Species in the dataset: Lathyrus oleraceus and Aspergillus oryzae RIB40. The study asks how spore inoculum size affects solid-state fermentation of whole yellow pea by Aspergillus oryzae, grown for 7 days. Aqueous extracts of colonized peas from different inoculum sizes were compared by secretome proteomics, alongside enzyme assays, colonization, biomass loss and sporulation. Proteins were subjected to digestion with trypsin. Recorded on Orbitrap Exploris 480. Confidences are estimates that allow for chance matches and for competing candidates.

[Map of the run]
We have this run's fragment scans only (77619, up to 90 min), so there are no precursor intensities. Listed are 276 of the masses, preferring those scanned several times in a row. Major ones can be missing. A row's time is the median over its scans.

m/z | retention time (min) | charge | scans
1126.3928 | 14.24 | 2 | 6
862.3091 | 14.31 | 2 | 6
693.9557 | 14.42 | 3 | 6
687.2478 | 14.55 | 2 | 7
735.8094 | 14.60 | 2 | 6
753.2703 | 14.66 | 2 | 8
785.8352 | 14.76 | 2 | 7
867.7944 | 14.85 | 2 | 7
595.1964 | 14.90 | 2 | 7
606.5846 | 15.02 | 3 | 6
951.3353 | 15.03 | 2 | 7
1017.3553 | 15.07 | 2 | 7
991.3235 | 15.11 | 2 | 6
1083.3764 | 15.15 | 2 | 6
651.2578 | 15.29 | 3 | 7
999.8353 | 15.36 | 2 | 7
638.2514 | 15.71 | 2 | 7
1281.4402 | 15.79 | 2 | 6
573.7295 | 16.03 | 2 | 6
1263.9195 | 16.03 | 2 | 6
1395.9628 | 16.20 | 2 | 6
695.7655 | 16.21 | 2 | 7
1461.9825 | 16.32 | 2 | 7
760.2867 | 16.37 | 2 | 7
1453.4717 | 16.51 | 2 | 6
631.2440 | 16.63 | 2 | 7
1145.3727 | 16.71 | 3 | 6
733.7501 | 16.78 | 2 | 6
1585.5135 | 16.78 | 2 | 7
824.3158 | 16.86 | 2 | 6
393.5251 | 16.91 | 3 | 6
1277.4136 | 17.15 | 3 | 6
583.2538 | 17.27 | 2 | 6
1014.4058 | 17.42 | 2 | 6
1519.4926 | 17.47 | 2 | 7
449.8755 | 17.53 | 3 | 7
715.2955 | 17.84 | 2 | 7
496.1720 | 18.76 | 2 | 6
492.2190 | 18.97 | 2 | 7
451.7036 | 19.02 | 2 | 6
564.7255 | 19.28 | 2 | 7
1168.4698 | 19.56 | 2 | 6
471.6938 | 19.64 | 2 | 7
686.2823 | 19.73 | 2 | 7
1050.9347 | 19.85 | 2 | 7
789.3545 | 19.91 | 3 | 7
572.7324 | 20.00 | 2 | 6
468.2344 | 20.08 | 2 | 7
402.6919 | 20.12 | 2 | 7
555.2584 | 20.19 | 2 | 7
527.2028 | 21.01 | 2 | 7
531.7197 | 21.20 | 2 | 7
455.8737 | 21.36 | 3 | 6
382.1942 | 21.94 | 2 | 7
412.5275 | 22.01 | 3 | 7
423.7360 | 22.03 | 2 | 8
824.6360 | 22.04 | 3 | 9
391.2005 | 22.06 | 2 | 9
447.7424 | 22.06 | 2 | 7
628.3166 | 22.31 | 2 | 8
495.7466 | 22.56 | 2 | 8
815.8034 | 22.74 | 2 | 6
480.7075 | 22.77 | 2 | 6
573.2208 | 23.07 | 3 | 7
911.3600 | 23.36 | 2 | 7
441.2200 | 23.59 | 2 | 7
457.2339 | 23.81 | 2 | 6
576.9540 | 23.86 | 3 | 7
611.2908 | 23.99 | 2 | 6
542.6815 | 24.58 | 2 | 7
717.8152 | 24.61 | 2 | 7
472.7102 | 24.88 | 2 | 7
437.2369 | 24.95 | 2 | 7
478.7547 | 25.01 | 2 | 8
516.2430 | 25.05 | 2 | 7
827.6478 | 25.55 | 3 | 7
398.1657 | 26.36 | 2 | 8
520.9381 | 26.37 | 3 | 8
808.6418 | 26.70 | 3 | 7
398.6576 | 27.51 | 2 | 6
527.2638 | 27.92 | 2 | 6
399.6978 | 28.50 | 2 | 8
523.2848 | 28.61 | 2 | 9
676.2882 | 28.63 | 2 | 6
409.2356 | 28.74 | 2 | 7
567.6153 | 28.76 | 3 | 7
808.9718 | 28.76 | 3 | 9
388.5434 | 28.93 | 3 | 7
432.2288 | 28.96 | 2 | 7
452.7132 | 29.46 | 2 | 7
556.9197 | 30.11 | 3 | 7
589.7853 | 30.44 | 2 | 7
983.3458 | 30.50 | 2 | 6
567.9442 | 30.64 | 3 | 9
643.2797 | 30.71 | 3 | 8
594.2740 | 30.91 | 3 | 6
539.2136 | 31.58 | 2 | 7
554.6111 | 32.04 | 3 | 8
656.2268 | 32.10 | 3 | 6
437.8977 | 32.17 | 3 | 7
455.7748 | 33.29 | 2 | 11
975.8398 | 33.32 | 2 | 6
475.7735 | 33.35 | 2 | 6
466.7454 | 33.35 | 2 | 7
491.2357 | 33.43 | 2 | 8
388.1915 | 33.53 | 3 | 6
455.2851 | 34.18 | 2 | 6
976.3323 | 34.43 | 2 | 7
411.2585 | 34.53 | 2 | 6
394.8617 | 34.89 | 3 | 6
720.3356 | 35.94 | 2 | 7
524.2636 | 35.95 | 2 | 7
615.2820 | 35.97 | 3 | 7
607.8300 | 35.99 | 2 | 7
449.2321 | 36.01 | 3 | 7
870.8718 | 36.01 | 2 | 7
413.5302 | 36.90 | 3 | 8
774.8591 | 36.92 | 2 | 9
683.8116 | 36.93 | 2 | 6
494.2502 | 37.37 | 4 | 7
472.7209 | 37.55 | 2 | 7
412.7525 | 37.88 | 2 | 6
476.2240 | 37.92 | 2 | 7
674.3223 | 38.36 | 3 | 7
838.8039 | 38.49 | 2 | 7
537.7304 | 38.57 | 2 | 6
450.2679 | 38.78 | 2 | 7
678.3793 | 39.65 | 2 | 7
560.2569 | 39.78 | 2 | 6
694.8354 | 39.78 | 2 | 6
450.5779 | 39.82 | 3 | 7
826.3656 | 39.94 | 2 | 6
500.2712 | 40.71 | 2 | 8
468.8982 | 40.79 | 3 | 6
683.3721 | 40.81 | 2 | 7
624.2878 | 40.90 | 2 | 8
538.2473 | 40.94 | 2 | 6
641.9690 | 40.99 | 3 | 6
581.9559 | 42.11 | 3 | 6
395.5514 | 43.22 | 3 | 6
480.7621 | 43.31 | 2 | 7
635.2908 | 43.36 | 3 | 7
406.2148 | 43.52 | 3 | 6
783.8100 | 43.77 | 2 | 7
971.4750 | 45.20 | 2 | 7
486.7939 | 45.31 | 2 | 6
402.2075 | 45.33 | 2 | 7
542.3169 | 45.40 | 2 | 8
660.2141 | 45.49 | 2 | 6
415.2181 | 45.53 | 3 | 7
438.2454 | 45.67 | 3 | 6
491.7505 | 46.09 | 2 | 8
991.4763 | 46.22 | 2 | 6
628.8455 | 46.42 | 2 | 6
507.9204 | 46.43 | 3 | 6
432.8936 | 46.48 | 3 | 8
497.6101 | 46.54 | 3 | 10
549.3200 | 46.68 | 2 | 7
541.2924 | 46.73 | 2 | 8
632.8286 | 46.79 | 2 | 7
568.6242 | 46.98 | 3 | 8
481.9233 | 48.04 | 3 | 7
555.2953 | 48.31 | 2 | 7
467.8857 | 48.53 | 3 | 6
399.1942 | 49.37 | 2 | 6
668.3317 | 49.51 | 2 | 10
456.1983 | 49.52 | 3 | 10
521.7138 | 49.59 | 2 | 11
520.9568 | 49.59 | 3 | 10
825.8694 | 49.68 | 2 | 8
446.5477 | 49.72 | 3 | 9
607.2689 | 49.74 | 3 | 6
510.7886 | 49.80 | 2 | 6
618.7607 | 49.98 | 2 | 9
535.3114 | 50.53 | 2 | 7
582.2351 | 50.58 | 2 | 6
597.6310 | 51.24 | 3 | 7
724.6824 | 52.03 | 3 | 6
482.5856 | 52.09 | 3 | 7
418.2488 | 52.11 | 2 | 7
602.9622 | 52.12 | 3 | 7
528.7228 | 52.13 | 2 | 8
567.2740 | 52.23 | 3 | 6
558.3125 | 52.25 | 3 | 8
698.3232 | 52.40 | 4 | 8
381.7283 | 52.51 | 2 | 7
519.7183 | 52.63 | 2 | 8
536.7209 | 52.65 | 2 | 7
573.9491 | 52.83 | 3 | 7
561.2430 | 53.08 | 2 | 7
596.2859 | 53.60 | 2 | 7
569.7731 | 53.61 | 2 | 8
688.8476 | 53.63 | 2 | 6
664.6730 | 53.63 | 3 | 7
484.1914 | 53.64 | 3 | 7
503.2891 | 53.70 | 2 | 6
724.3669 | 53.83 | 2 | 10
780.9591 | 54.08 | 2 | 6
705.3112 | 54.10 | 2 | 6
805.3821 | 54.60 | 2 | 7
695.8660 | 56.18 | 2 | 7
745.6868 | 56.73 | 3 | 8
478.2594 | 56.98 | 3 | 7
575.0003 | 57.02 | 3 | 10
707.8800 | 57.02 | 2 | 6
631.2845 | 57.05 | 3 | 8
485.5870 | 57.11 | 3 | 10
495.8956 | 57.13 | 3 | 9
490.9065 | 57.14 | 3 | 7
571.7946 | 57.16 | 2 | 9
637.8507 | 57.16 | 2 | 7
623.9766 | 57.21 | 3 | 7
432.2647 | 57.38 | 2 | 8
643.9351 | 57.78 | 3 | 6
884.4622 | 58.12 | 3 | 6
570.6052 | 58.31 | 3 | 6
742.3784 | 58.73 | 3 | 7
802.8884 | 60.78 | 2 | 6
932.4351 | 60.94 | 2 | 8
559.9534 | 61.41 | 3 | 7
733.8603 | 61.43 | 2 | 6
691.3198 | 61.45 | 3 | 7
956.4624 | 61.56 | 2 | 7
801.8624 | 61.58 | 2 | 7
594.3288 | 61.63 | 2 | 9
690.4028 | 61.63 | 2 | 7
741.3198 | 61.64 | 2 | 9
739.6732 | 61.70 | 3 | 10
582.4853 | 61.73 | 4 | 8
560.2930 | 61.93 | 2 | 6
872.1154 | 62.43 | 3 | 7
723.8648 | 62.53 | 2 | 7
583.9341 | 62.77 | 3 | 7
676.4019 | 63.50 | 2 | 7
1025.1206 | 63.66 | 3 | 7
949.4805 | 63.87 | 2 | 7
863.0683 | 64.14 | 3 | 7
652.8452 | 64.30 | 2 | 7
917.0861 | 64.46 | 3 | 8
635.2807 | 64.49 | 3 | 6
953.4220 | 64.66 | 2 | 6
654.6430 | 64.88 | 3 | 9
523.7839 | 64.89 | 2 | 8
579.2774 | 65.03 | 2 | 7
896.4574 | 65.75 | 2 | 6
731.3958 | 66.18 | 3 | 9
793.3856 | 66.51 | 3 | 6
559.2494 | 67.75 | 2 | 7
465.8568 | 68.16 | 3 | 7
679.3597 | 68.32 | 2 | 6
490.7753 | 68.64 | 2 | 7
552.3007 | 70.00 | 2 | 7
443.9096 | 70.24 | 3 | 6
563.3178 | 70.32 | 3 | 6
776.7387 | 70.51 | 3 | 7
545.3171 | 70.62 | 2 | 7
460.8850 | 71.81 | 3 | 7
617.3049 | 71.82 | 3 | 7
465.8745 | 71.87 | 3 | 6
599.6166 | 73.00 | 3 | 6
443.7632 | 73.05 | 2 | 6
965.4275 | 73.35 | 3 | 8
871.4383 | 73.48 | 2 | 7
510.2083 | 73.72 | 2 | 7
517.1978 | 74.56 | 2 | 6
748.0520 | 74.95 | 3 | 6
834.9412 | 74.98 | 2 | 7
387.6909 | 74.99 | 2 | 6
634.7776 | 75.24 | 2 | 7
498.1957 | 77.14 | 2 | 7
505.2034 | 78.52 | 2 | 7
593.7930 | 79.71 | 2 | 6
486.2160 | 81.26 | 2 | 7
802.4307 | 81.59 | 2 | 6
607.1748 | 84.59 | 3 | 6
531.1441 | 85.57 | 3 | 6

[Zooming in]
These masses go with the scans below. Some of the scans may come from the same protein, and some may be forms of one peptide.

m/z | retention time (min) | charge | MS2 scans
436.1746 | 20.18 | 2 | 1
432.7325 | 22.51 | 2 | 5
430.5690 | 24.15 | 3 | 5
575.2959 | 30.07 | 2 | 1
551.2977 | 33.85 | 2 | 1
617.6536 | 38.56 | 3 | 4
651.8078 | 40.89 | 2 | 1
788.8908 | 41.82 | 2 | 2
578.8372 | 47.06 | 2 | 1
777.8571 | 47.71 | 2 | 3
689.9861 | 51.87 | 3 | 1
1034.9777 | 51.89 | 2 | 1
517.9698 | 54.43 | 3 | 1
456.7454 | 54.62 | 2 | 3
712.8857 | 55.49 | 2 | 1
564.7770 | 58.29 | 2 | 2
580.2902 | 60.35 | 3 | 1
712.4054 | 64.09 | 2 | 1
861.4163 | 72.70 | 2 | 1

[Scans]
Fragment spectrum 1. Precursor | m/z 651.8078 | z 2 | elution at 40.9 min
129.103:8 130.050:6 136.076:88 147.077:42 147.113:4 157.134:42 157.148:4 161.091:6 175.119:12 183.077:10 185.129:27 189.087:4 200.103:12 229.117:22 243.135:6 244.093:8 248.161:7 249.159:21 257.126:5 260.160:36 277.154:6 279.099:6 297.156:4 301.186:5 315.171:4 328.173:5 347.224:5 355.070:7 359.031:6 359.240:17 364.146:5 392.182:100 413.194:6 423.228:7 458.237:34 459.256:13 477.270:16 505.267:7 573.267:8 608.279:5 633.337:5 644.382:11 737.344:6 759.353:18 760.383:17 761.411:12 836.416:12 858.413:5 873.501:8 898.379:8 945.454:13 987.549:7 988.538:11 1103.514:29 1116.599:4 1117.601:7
Ion assignments:
  175.119 y1+
  458.237 y4+
  573.267 y5+
  858.413 y7+
  945.454 y8+
  1103.514 y10+
  200.103 b2+
  257.126 b3+
  183.077 b2-NH3+
Sequence: AQGTSVWDPEGR
ID confidence: very high

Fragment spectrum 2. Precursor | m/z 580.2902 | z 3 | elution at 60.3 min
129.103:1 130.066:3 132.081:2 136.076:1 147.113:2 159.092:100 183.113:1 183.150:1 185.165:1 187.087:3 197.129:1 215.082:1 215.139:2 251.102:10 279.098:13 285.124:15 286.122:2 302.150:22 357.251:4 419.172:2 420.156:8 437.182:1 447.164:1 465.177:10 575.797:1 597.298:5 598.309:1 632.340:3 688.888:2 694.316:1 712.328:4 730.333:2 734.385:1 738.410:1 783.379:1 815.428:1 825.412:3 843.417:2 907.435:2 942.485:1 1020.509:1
Ion assignments:
  147.113 y1+
  597.298 y5+
  783.379 y6+
  598.309 b5+
  129.103 y1-H2O+
  159.092 imm(W)
Sequence: QVELQWTAWPESHK
ID confidence: high
Likely co-fragmented peptide: ELDRESIVLLENHDNALPLK/4 at m/z 580.31, with y3+ 357.251, b6+ 730.333, b7+ 843.417, b8+ 942.485

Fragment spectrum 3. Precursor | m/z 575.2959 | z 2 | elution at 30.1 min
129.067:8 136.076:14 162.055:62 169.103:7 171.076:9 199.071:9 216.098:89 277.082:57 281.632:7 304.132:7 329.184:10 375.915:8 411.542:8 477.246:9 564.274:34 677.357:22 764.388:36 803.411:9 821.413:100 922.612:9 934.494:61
Ion assignments:
  477.246 y4+
  564.274 y5+
  677.357 y6+
  764.388 y7+
  821.413 y8+
  934.494 y9+
  216.098 b2+
  329.184 b3+
  803.411 y8-H2O+
  199.071 b2-NH3+
Sequence: TNLGSLSTNSR
ID confidence: very high

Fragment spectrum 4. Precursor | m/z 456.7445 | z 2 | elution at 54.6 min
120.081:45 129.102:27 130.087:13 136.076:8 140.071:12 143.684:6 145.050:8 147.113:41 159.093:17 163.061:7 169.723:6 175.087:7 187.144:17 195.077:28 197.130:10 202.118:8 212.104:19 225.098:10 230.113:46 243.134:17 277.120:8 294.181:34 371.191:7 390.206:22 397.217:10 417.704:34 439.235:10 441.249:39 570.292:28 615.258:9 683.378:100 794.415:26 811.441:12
Ion assignments:
  147.113 y1+
  294.181 y2+
  441.249 y3+
  570.292 y4+
  683.378 y5+
  811.441 y6+
  230.113 b2+
  129.102 y1-H2O+
  130.087 y1-NH3+
  794.415 y6-NH3+
  397.217 y6-H2O++
  212.104 b2-H2O+
  202.118 a2+
  243.134 internal LE
  277.120 internal EF
  371.191 internal QLE
  120.081 imm(F)
Sequence: TQLEFFK
ID confidence: very high

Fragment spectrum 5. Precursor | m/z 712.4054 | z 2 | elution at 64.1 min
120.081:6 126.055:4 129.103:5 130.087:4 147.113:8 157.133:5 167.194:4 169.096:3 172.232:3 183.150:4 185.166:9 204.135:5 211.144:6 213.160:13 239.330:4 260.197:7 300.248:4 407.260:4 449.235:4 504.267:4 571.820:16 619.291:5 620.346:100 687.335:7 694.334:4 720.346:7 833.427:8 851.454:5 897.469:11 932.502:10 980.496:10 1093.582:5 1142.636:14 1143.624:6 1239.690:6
Ion assignments:
  147.113 y1+
  260.197 y2+
  504.267 y4+
  619.291 y5+
  720.346 y6+
  833.427 y7+
  932.502 y8+
  1142.636 y10+
  571.820 y10++
  1239.690 y11+
  620.346 y11++
  129.103 y1-H2O+
  130.087 y1-NH3+
  157.133 a2+
  169.096 internal AP
  183.150 internal PL-CO
  185.166 internal LV-CO
  211.144 internal PL
  213.160 internal LV
Sequence: LAPPLVITDDEIK
ID confidence: very high

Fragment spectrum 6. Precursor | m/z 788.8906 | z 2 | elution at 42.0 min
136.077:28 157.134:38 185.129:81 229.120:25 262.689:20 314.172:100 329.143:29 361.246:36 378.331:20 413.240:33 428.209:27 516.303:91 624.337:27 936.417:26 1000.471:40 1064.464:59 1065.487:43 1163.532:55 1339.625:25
Ion assignments:
  936.417 y7+
  1064.464 y8+
  1163.532 y9+
  185.129 b2+
  314.172 b3+
  413.240 b4+
  1000.471 y8-CH4SO+
  157.134 a2+
  229.120 internal EV
Sequence: ALEVVQEEQM[Oxidation]VER via the M+1 peak
ID confidence: high

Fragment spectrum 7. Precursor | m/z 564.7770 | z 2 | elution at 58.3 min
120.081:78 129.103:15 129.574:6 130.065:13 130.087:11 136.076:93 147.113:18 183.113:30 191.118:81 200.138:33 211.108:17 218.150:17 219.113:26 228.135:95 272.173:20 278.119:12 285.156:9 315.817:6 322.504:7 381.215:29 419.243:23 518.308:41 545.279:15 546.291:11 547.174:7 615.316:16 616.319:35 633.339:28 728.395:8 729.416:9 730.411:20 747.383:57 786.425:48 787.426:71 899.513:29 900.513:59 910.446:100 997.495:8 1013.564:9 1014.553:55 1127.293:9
Ion assignments:
  272.173 y2+
  419.243 y3+
  518.308 y4+
  633.339 y5+
  747.383 y6+
  910.446 y7+
  219.113 b2+
  616.319 y5-NH3+
  191.118 a2+
  120.081 imm(F)
  136.076 imm(Y)
Sequence: AFYNDVFPR
ID confidence: very high

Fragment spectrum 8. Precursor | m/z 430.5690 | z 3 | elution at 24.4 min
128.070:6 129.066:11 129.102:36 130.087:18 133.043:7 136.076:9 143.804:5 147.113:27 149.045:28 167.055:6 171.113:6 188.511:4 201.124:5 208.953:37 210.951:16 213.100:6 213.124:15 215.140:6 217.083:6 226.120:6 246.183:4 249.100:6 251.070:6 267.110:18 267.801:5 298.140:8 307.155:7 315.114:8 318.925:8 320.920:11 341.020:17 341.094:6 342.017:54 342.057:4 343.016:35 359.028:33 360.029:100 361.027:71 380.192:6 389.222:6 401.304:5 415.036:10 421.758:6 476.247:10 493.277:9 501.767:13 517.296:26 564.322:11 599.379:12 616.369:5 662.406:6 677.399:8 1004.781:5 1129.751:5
Ion assignments:
  147.113 y1+
  476.247 y5+
  307.155 y6++
  267.110 b2+
  380.192 b3+
  493.277 b4+
  564.322 b5+
  677.399 b6+
  129.102 y1-H2O+
  130.087 y1-NH3+
  249.100 b2-H2O+
Sequence: HEIIALHSAGNK
ID confidence: very high

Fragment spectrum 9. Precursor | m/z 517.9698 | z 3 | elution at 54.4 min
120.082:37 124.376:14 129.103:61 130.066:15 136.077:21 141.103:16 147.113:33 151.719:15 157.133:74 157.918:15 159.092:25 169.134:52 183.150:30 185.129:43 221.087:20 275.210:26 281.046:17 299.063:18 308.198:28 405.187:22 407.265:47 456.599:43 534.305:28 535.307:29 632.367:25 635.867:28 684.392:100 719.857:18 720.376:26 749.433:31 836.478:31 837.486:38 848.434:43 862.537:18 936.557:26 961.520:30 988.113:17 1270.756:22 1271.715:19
Compared with scan 5, this peptide measures about 128.09 Da heavier. Shared peaks include scan 5's y1+. Moved by the same mass, divided by the ion's charge: that scan's y4+ to 632.367 (y5+ here), y6+ to 848.434 (y7+ here), y7+ to 961.520 (y8+ here), y10++ to 635.867 (y11++ here), y11++ to 684.392 (y12++ here).
Ion assignments:
  147.113 y1+
  275.210 y2+
  632.367 y5+
  848.434 y7+
  961.520 y8+
  635.867 y11++
  684.392 y12++
  456.599 y12+++
  185.129 b2+
  129.103 y1-H2O+
  157.133 a2+
  308.198 internal PPL
  407.265 internal PPLV
Sequence: LAPPLVITDDEIKK
ID confidence: very high

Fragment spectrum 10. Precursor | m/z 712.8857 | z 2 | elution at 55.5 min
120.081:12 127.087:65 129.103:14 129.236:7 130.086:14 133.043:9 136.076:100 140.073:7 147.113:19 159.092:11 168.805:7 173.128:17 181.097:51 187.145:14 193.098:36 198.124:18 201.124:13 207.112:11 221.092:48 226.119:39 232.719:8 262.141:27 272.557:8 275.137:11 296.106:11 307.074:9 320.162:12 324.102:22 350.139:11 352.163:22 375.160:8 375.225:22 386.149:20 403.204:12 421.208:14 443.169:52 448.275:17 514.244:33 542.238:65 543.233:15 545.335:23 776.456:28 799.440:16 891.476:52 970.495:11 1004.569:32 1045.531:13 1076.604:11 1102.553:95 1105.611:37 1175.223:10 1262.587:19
Ion assignments:
  147.113 y1+
  448.275 y4+
  776.456 y8+
  891.476 y9+
  1004.569 y10+
  1105.611 y11+
  221.092 b2+
  320.162 b3+
  421.208 b4+
  129.103 y1-H2O+
  130.086 y1-NH3+
  403.204 b4-H2O+
  193.098 a2+
  136.076 imm(Y)
Sequence: GYVTLDGASLTVTK
ID confidence: very high

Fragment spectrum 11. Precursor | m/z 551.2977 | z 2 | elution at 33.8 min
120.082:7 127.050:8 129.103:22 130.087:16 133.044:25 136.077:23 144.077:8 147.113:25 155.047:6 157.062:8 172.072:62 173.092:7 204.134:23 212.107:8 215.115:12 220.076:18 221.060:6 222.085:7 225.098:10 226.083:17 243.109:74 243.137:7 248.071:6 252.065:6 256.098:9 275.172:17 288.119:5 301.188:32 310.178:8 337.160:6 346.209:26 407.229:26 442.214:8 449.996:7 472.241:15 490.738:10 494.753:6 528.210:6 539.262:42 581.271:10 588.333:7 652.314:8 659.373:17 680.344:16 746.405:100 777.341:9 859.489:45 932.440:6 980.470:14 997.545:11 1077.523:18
Ion assignments:
  147.113 y1+
  204.134 y2+
  275.172 y3+
  346.209 y4+
  588.333 y6+
  659.373 y7+
  746.405 y8+
  859.489 y9+
  172.072 b2+
  243.109 b3+
  129.103 y1-H2O+
  130.087 y1-NH3+
  155.047 b2-NH3+
  225.098 b3-H2O+
  226.083 b3-NH3+
  144.077 a2+
  215.115 a3+
  288.119 internal SAE
Sequence: NGAISAEIAAGK
ID confidence: very high

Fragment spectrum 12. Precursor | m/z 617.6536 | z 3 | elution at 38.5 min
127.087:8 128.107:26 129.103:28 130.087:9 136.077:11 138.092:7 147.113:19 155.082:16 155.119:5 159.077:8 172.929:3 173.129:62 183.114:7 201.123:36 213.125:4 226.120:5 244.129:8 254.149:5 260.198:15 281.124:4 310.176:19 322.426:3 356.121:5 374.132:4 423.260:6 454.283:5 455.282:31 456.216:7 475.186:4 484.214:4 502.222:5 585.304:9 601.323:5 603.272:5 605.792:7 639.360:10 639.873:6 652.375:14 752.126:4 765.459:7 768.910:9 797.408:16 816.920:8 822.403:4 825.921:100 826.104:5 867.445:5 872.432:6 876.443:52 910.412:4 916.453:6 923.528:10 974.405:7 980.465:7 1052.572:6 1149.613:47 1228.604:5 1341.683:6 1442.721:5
Ion assignments:
  147.113 y1+
  310.176 y2+
  423.260 y3+
  652.375 y6+
  765.459 y7+
  923.528 y9+
  1052.572 y10+
  1149.613 y11+
  639.360 y12++
  768.910 y15++
  797.408 y16++
  825.921 y17++
  876.443 y18++
  201.123 b2+
  129.103 y1-H2O+
  130.087 y1-NH3+
  816.920 y17-H2O++
  867.445 y18-H2O++
  183.114 b2-H2O+
  456.216 b10-NH3++
  173.129 a2+
  159.077 internal TG
  244.129 internal DK
  136.077 imm(Y)
Sequence: VTGGGSDKPEGTLGTALYK
ID confidence: very high

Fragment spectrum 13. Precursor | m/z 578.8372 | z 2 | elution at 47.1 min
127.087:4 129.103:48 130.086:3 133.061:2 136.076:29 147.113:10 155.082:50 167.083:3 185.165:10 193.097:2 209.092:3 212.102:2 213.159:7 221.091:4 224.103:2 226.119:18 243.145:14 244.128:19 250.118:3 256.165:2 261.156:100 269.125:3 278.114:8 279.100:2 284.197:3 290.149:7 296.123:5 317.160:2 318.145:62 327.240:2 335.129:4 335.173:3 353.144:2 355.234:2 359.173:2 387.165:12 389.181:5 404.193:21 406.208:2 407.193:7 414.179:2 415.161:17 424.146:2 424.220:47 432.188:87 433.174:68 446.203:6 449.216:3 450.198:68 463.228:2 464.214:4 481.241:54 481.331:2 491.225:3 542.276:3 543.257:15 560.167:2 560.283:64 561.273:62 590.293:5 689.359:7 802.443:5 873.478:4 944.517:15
Ion assignments:
  590.293 y5+
  689.359 y6+
  802.443 y7+
  873.478 y8+
  944.517 y9+
  213.159 b2+
  284.197 b3+
  355.234 b4+
  185.165 a2+
  327.240 a4+
Sequence: LVAALVEQASR
ID confidence: high

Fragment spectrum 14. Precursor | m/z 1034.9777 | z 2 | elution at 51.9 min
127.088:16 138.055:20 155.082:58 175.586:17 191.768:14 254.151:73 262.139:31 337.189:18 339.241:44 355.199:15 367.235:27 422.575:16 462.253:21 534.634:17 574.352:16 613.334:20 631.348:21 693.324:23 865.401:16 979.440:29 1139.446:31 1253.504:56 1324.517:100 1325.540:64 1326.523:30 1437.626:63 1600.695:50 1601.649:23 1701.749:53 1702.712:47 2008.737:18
Ion assignments:
  262.139 y2+
  462.253 y4+
  693.324 y6+
  1139.446 y10+
  1253.504 y11+
  1324.517 y12+
  1437.626 y13+
  1600.695 y14+
  1701.749 y15+
  155.082 b2+
  254.151 b3+
  367.235 b4+
  631.348 b6+
  613.334 b6-H2O+
  127.088 a2+
  339.241 a4+
Sequence: GPVITYLANC[Carbamidomethyl]NGDC[Carbamidomethyl]ATVDK via the M+1 peak
ID confidence: very high

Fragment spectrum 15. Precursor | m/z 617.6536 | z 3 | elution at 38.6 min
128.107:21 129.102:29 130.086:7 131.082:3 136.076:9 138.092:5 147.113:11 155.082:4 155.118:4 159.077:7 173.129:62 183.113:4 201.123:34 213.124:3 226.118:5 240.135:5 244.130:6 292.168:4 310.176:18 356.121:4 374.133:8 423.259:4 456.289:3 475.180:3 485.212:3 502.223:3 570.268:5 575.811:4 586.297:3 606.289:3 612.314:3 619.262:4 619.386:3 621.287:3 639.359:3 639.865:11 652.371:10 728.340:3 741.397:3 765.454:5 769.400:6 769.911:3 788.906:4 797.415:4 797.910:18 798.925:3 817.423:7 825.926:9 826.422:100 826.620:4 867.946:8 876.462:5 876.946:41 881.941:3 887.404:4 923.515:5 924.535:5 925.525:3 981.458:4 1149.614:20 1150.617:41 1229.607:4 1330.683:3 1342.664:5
The same precursor as scan 12 and at about the same time. Recurring here: that scan's y3+, y6+, y7+, y9+, y11+, y12++, y16++ and y17++.
Ion assignments:
  147.113 y1+
  310.176 y2+
  423.259 y3+
  652.371 y6+
  765.454 y7+
  923.515 y9+
  1149.614 y11+
  639.359 y12++
  797.415 y16++
  825.926 y17++
  201.123 b2+
  129.102 y1-H2O+
  130.086 y1-NH3+
  292.168 y2-H2O+
  788.906 y16-NH3++
  817.423 y17-NH3++
  867.946 y18-NH3++
  183.113 b2-H2O+
  240.135 b3-H2O+
  173.129 a2+
  136.076 imm(Y)
Sequence: VTGGGSDKPEGTLGTALYK
ID confidence: very high

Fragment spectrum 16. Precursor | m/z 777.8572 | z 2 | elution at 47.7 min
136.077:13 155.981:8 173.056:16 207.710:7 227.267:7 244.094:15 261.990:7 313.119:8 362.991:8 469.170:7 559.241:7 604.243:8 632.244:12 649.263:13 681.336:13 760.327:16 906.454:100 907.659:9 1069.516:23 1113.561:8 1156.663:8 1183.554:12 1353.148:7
Ion assignments:
  681.336 y5+
  906.454 y7+
  1069.516 y8+
  1183.554 y9+
  173.056 b2+
  244.094 b3+
  649.263 b6+
  469.170 b5-NH3+
  136.077 imm(Y)
Sequence: DGAQNYPQC[Carbamidomethyl]LNFK
ID confidence: very high

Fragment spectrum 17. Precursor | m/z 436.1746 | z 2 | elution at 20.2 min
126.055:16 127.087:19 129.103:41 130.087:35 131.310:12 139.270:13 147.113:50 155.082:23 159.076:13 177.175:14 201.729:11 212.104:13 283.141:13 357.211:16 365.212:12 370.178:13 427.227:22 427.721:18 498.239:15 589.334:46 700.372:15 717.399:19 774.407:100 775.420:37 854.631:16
Ion assignments: no assignments
Sequence: no reliable match

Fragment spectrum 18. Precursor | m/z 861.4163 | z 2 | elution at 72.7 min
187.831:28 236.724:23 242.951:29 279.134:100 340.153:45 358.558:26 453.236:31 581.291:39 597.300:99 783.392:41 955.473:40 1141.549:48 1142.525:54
Compared with scan 2, this peptide measures about 17.03 Da lighter. Shared peaks include scan 2's y5+ and y6+. Shifted by that mass: scan 2's b5+ to 581.291.
Ion assignments:
  597.300 y5+
  783.392 y6+
  955.473 y8+
  1141.549 y9+
  340.153 b3+
  453.236 b4+
  581.291 b5+
Sequence: [Gln->pyro-Glu]-QVELQWTAWPESHK
ID confidence: high

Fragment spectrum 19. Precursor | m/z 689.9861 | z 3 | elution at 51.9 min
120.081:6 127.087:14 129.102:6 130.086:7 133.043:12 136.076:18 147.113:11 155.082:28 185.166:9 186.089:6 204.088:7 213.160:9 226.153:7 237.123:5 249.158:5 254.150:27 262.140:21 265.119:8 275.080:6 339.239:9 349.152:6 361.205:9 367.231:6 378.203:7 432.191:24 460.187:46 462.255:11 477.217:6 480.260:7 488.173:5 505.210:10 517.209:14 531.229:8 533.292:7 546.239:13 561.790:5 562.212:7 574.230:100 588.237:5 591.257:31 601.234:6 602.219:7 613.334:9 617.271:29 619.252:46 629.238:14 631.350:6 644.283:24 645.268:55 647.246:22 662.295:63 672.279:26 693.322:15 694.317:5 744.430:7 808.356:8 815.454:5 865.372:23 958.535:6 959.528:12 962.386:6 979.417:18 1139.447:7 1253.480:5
Ion assignments:
  147.113 y1+
  262.140 y2+
  361.205 y3+
  462.255 y4+
  533.292 y5+
  693.322 y6+
  808.356 y7+
  865.372 y8+
  979.417 y9+
  1139.447 y10+
  1253.480 y11+
  155.082 b2+
  254.150 b3+
  367.231 b4+
  631.350 b6+
  744.430 b7+
  129.102 y1-H2O+
  130.086 y1-NH3+
  962.386 y9-NH3+
  613.334 b6-H2O+
  127.087 a2+
  226.153 a3+
  339.239 a4+
  378.203 internal ITY
  432.191 internal C[Carbamidomethyl]ATV
  133.043 imm(C(cam))
  136.076 imm(Y)
Sequence: GPVITYLANC[Carbamidomethyl]NGDC[Carbamidomethyl]ATVDK
ID confidence: very high

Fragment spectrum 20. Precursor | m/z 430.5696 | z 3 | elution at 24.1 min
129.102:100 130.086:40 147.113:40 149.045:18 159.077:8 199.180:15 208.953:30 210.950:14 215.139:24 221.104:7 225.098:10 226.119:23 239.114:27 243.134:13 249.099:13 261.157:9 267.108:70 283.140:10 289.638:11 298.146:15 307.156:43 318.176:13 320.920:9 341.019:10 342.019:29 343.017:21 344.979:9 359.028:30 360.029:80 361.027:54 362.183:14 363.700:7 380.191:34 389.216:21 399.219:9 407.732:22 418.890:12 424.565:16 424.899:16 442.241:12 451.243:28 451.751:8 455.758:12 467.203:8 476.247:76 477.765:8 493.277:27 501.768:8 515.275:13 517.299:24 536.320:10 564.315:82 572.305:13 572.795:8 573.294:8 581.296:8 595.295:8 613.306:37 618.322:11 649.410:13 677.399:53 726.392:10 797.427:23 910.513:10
The same precursor as scan 8 and at about the same time. Shared peaks include scan 8's b2+, b3+, b4+, b5+, b6+, y1+, y5+ and y6++.
Ion assignments:
  147.113 y1+
  261.157 y2+
  318.176 y3+
  389.216 y4+
  476.247 y5+
  613.306 y6+
  307.156 y6++
  726.392 y7+
  363.700 y7++
  797.427 y8+
  399.219 y8++
  910.513 y9+
  455.758 y9++
  267.108 b2+
  380.191 b3+
  493.277 b4+
  564.315 b5+
  677.399 b6+
  407.732 b7++
  451.243 b8++
  515.275 b10++
  572.305 b11++
  129.102 y1-H2O+
  130.086 y1-NH3+
  595.295 y6-H2O+
  249.099 b2-H2O+
  362.183 b3-H2O+
  442.241 b8-H2O++
  477.765 b9-H2O++
  239.114 a2+
  536.320 a5+
  424.565 precursor-H2O+++
  424.899 precursor-NH3+++
  159.077 internal SA
  215.139 internal EI-CO
  225.098 internal HS
  243.134 internal EI
Sequence: HEIIALHSAGNK
ID confidence: very high

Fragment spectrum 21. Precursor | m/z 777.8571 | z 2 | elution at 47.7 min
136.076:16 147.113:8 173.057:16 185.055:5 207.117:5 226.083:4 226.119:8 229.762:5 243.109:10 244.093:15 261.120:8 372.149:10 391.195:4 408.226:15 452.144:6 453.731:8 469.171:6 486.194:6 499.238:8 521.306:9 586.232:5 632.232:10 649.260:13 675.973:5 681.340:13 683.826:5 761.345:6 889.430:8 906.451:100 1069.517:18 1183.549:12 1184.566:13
The same precursor as scan 16 and at about the same time. Shared peaks include scan 16's b2+, b3+, b6+, y5+, y7+, y8+ and y9+.
Ion assignments:
  147.113 y1+
  408.226 y3+
  521.306 y4+
  681.340 y5+
  906.451 y7+
  453.731 y7++
  1069.517 y8+
  1183.549 y9+
  173.057 b2+
  244.093 b3+
  372.149 b4+
  486.194 b5+
  649.260 b6+
  391.195 y3-NH3+
  889.430 y7-NH3+
  226.083 b3-H2O+
  469.171 b5-NH3+
  632.232 b6-NH3+
  226.119 internal PQ
  243.109 internal QN
  499.238 internal PQC[Carbamidomethyl]L
  136.076 imm(Y)
Sequence: DGAQNYPQC[Carbamidomethyl]LNFK
ID confidence: very high

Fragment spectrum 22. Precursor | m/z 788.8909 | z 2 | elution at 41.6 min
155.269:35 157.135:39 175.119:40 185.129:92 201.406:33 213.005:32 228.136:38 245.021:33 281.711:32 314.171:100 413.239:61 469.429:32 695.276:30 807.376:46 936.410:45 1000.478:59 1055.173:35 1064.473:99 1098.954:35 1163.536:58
Ion assignments:
  175.119 y1+
  807.376 y6+
  936.410 y7+
  1064.473 y8+
  1163.536 y9+
  185.129 b2+
  314.171 b3+
  413.239 b4+
  157.135 a2+
  228.136 internal VQ
Sequence: ALEVVQEEQM[Oxidation]VER via the M+1 peak
ID confidence: very high

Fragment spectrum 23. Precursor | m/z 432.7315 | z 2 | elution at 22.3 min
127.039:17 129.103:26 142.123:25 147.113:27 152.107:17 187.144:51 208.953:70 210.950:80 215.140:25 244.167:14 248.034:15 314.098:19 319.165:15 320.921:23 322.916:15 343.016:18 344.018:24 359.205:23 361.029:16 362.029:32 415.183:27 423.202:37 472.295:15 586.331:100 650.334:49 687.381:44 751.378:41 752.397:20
Ion assignments: no assignments
Sequence: unidentified

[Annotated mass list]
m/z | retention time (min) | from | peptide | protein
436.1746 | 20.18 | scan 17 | no label | -
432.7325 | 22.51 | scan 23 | no label | -
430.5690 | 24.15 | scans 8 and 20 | HEIIALHSAGNK | DNA, SC001 (Q2UNV1)
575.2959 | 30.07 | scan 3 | TNLGSLSTNSR | Riboflavin synthase (Q2UNB9)
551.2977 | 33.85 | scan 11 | NGAISAEIAAGK | DNA, SC001 (Q2UNV1)
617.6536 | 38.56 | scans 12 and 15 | VTGGGSDKPEGTLGTALYK | DNA, SC001 (Q2UNV1)
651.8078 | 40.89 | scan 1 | AQGTSVWDPEGR | Ornithine aminotransferase (Q2UH16)
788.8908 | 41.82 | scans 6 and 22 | ALEVVQEEQM[Oxidation]VER via the M+1 peak | Ornithine aminotransferase (Q2UH16)
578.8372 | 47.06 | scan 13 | LVAALVEQASR | Ornithine aminotransferase (Q2UH16)
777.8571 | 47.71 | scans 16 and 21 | DGAQNYPQC[Carbamidomethyl]LNFK | DNA, SC001 (Q2UNV1)
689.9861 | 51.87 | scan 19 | GPVITYLANC[Carbamidomethyl]NGDC[Carbamidomethyl]ATVDK | DNA, SC001 (Q2UNV1)
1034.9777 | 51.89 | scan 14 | GPVITYLANC[Carbamidomethyl]NGDC[Carbamidomethyl]ATVDK via the M+1 peak | DNA, SC001 (Q2UNV1)
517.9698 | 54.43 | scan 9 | LAPPLVITDDEIKK | Ornithine aminotransferase (Q2UH16)
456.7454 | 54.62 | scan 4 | TQLEFFK | DNA, SC001 (Q2UNV1)
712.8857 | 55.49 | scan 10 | GYVTLDGASLTVTK | Riboflavin synthase (Q2UNB9)
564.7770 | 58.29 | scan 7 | AFYNDVFPR | Ornithine aminotransferase (Q2UH16)
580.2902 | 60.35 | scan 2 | QVELQWTAWPESHK | DNA, SC001 (Q2UNV1)
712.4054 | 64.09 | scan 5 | LAPPLVITDDEIK | Ornithine aminotransferase (Q2UH16)
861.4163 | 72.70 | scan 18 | [Gln->pyro-Glu]-QVELQWTAWPESHK | DNA, SC001 (Q2UNV1)

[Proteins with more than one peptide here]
- Scans 1, 5, 6, 7, 9, 13 and 22: 6 peptides of Ornithine aminotransferase (AO090023000628, Q2UH16). These scans cover residues 54-65, 86-96, 103-111, 335-347 and 415-428 of its 465 residues.
- Scans 2, 4, 8, 11, 12, 14, 15, 16, 18, 19, 20 and 21: 7 peptides of DNA, SC001 (AO090001000221, Q2UNV1). These scans cover residues 80-131 and 174-217 of its 370 residues.
- Scans 3 and 10: 2 peptides of Riboflavin synthase (AO090001000426, Q2UNB9). These scans cover residues 77-87 and 144-157 of its 233 residues.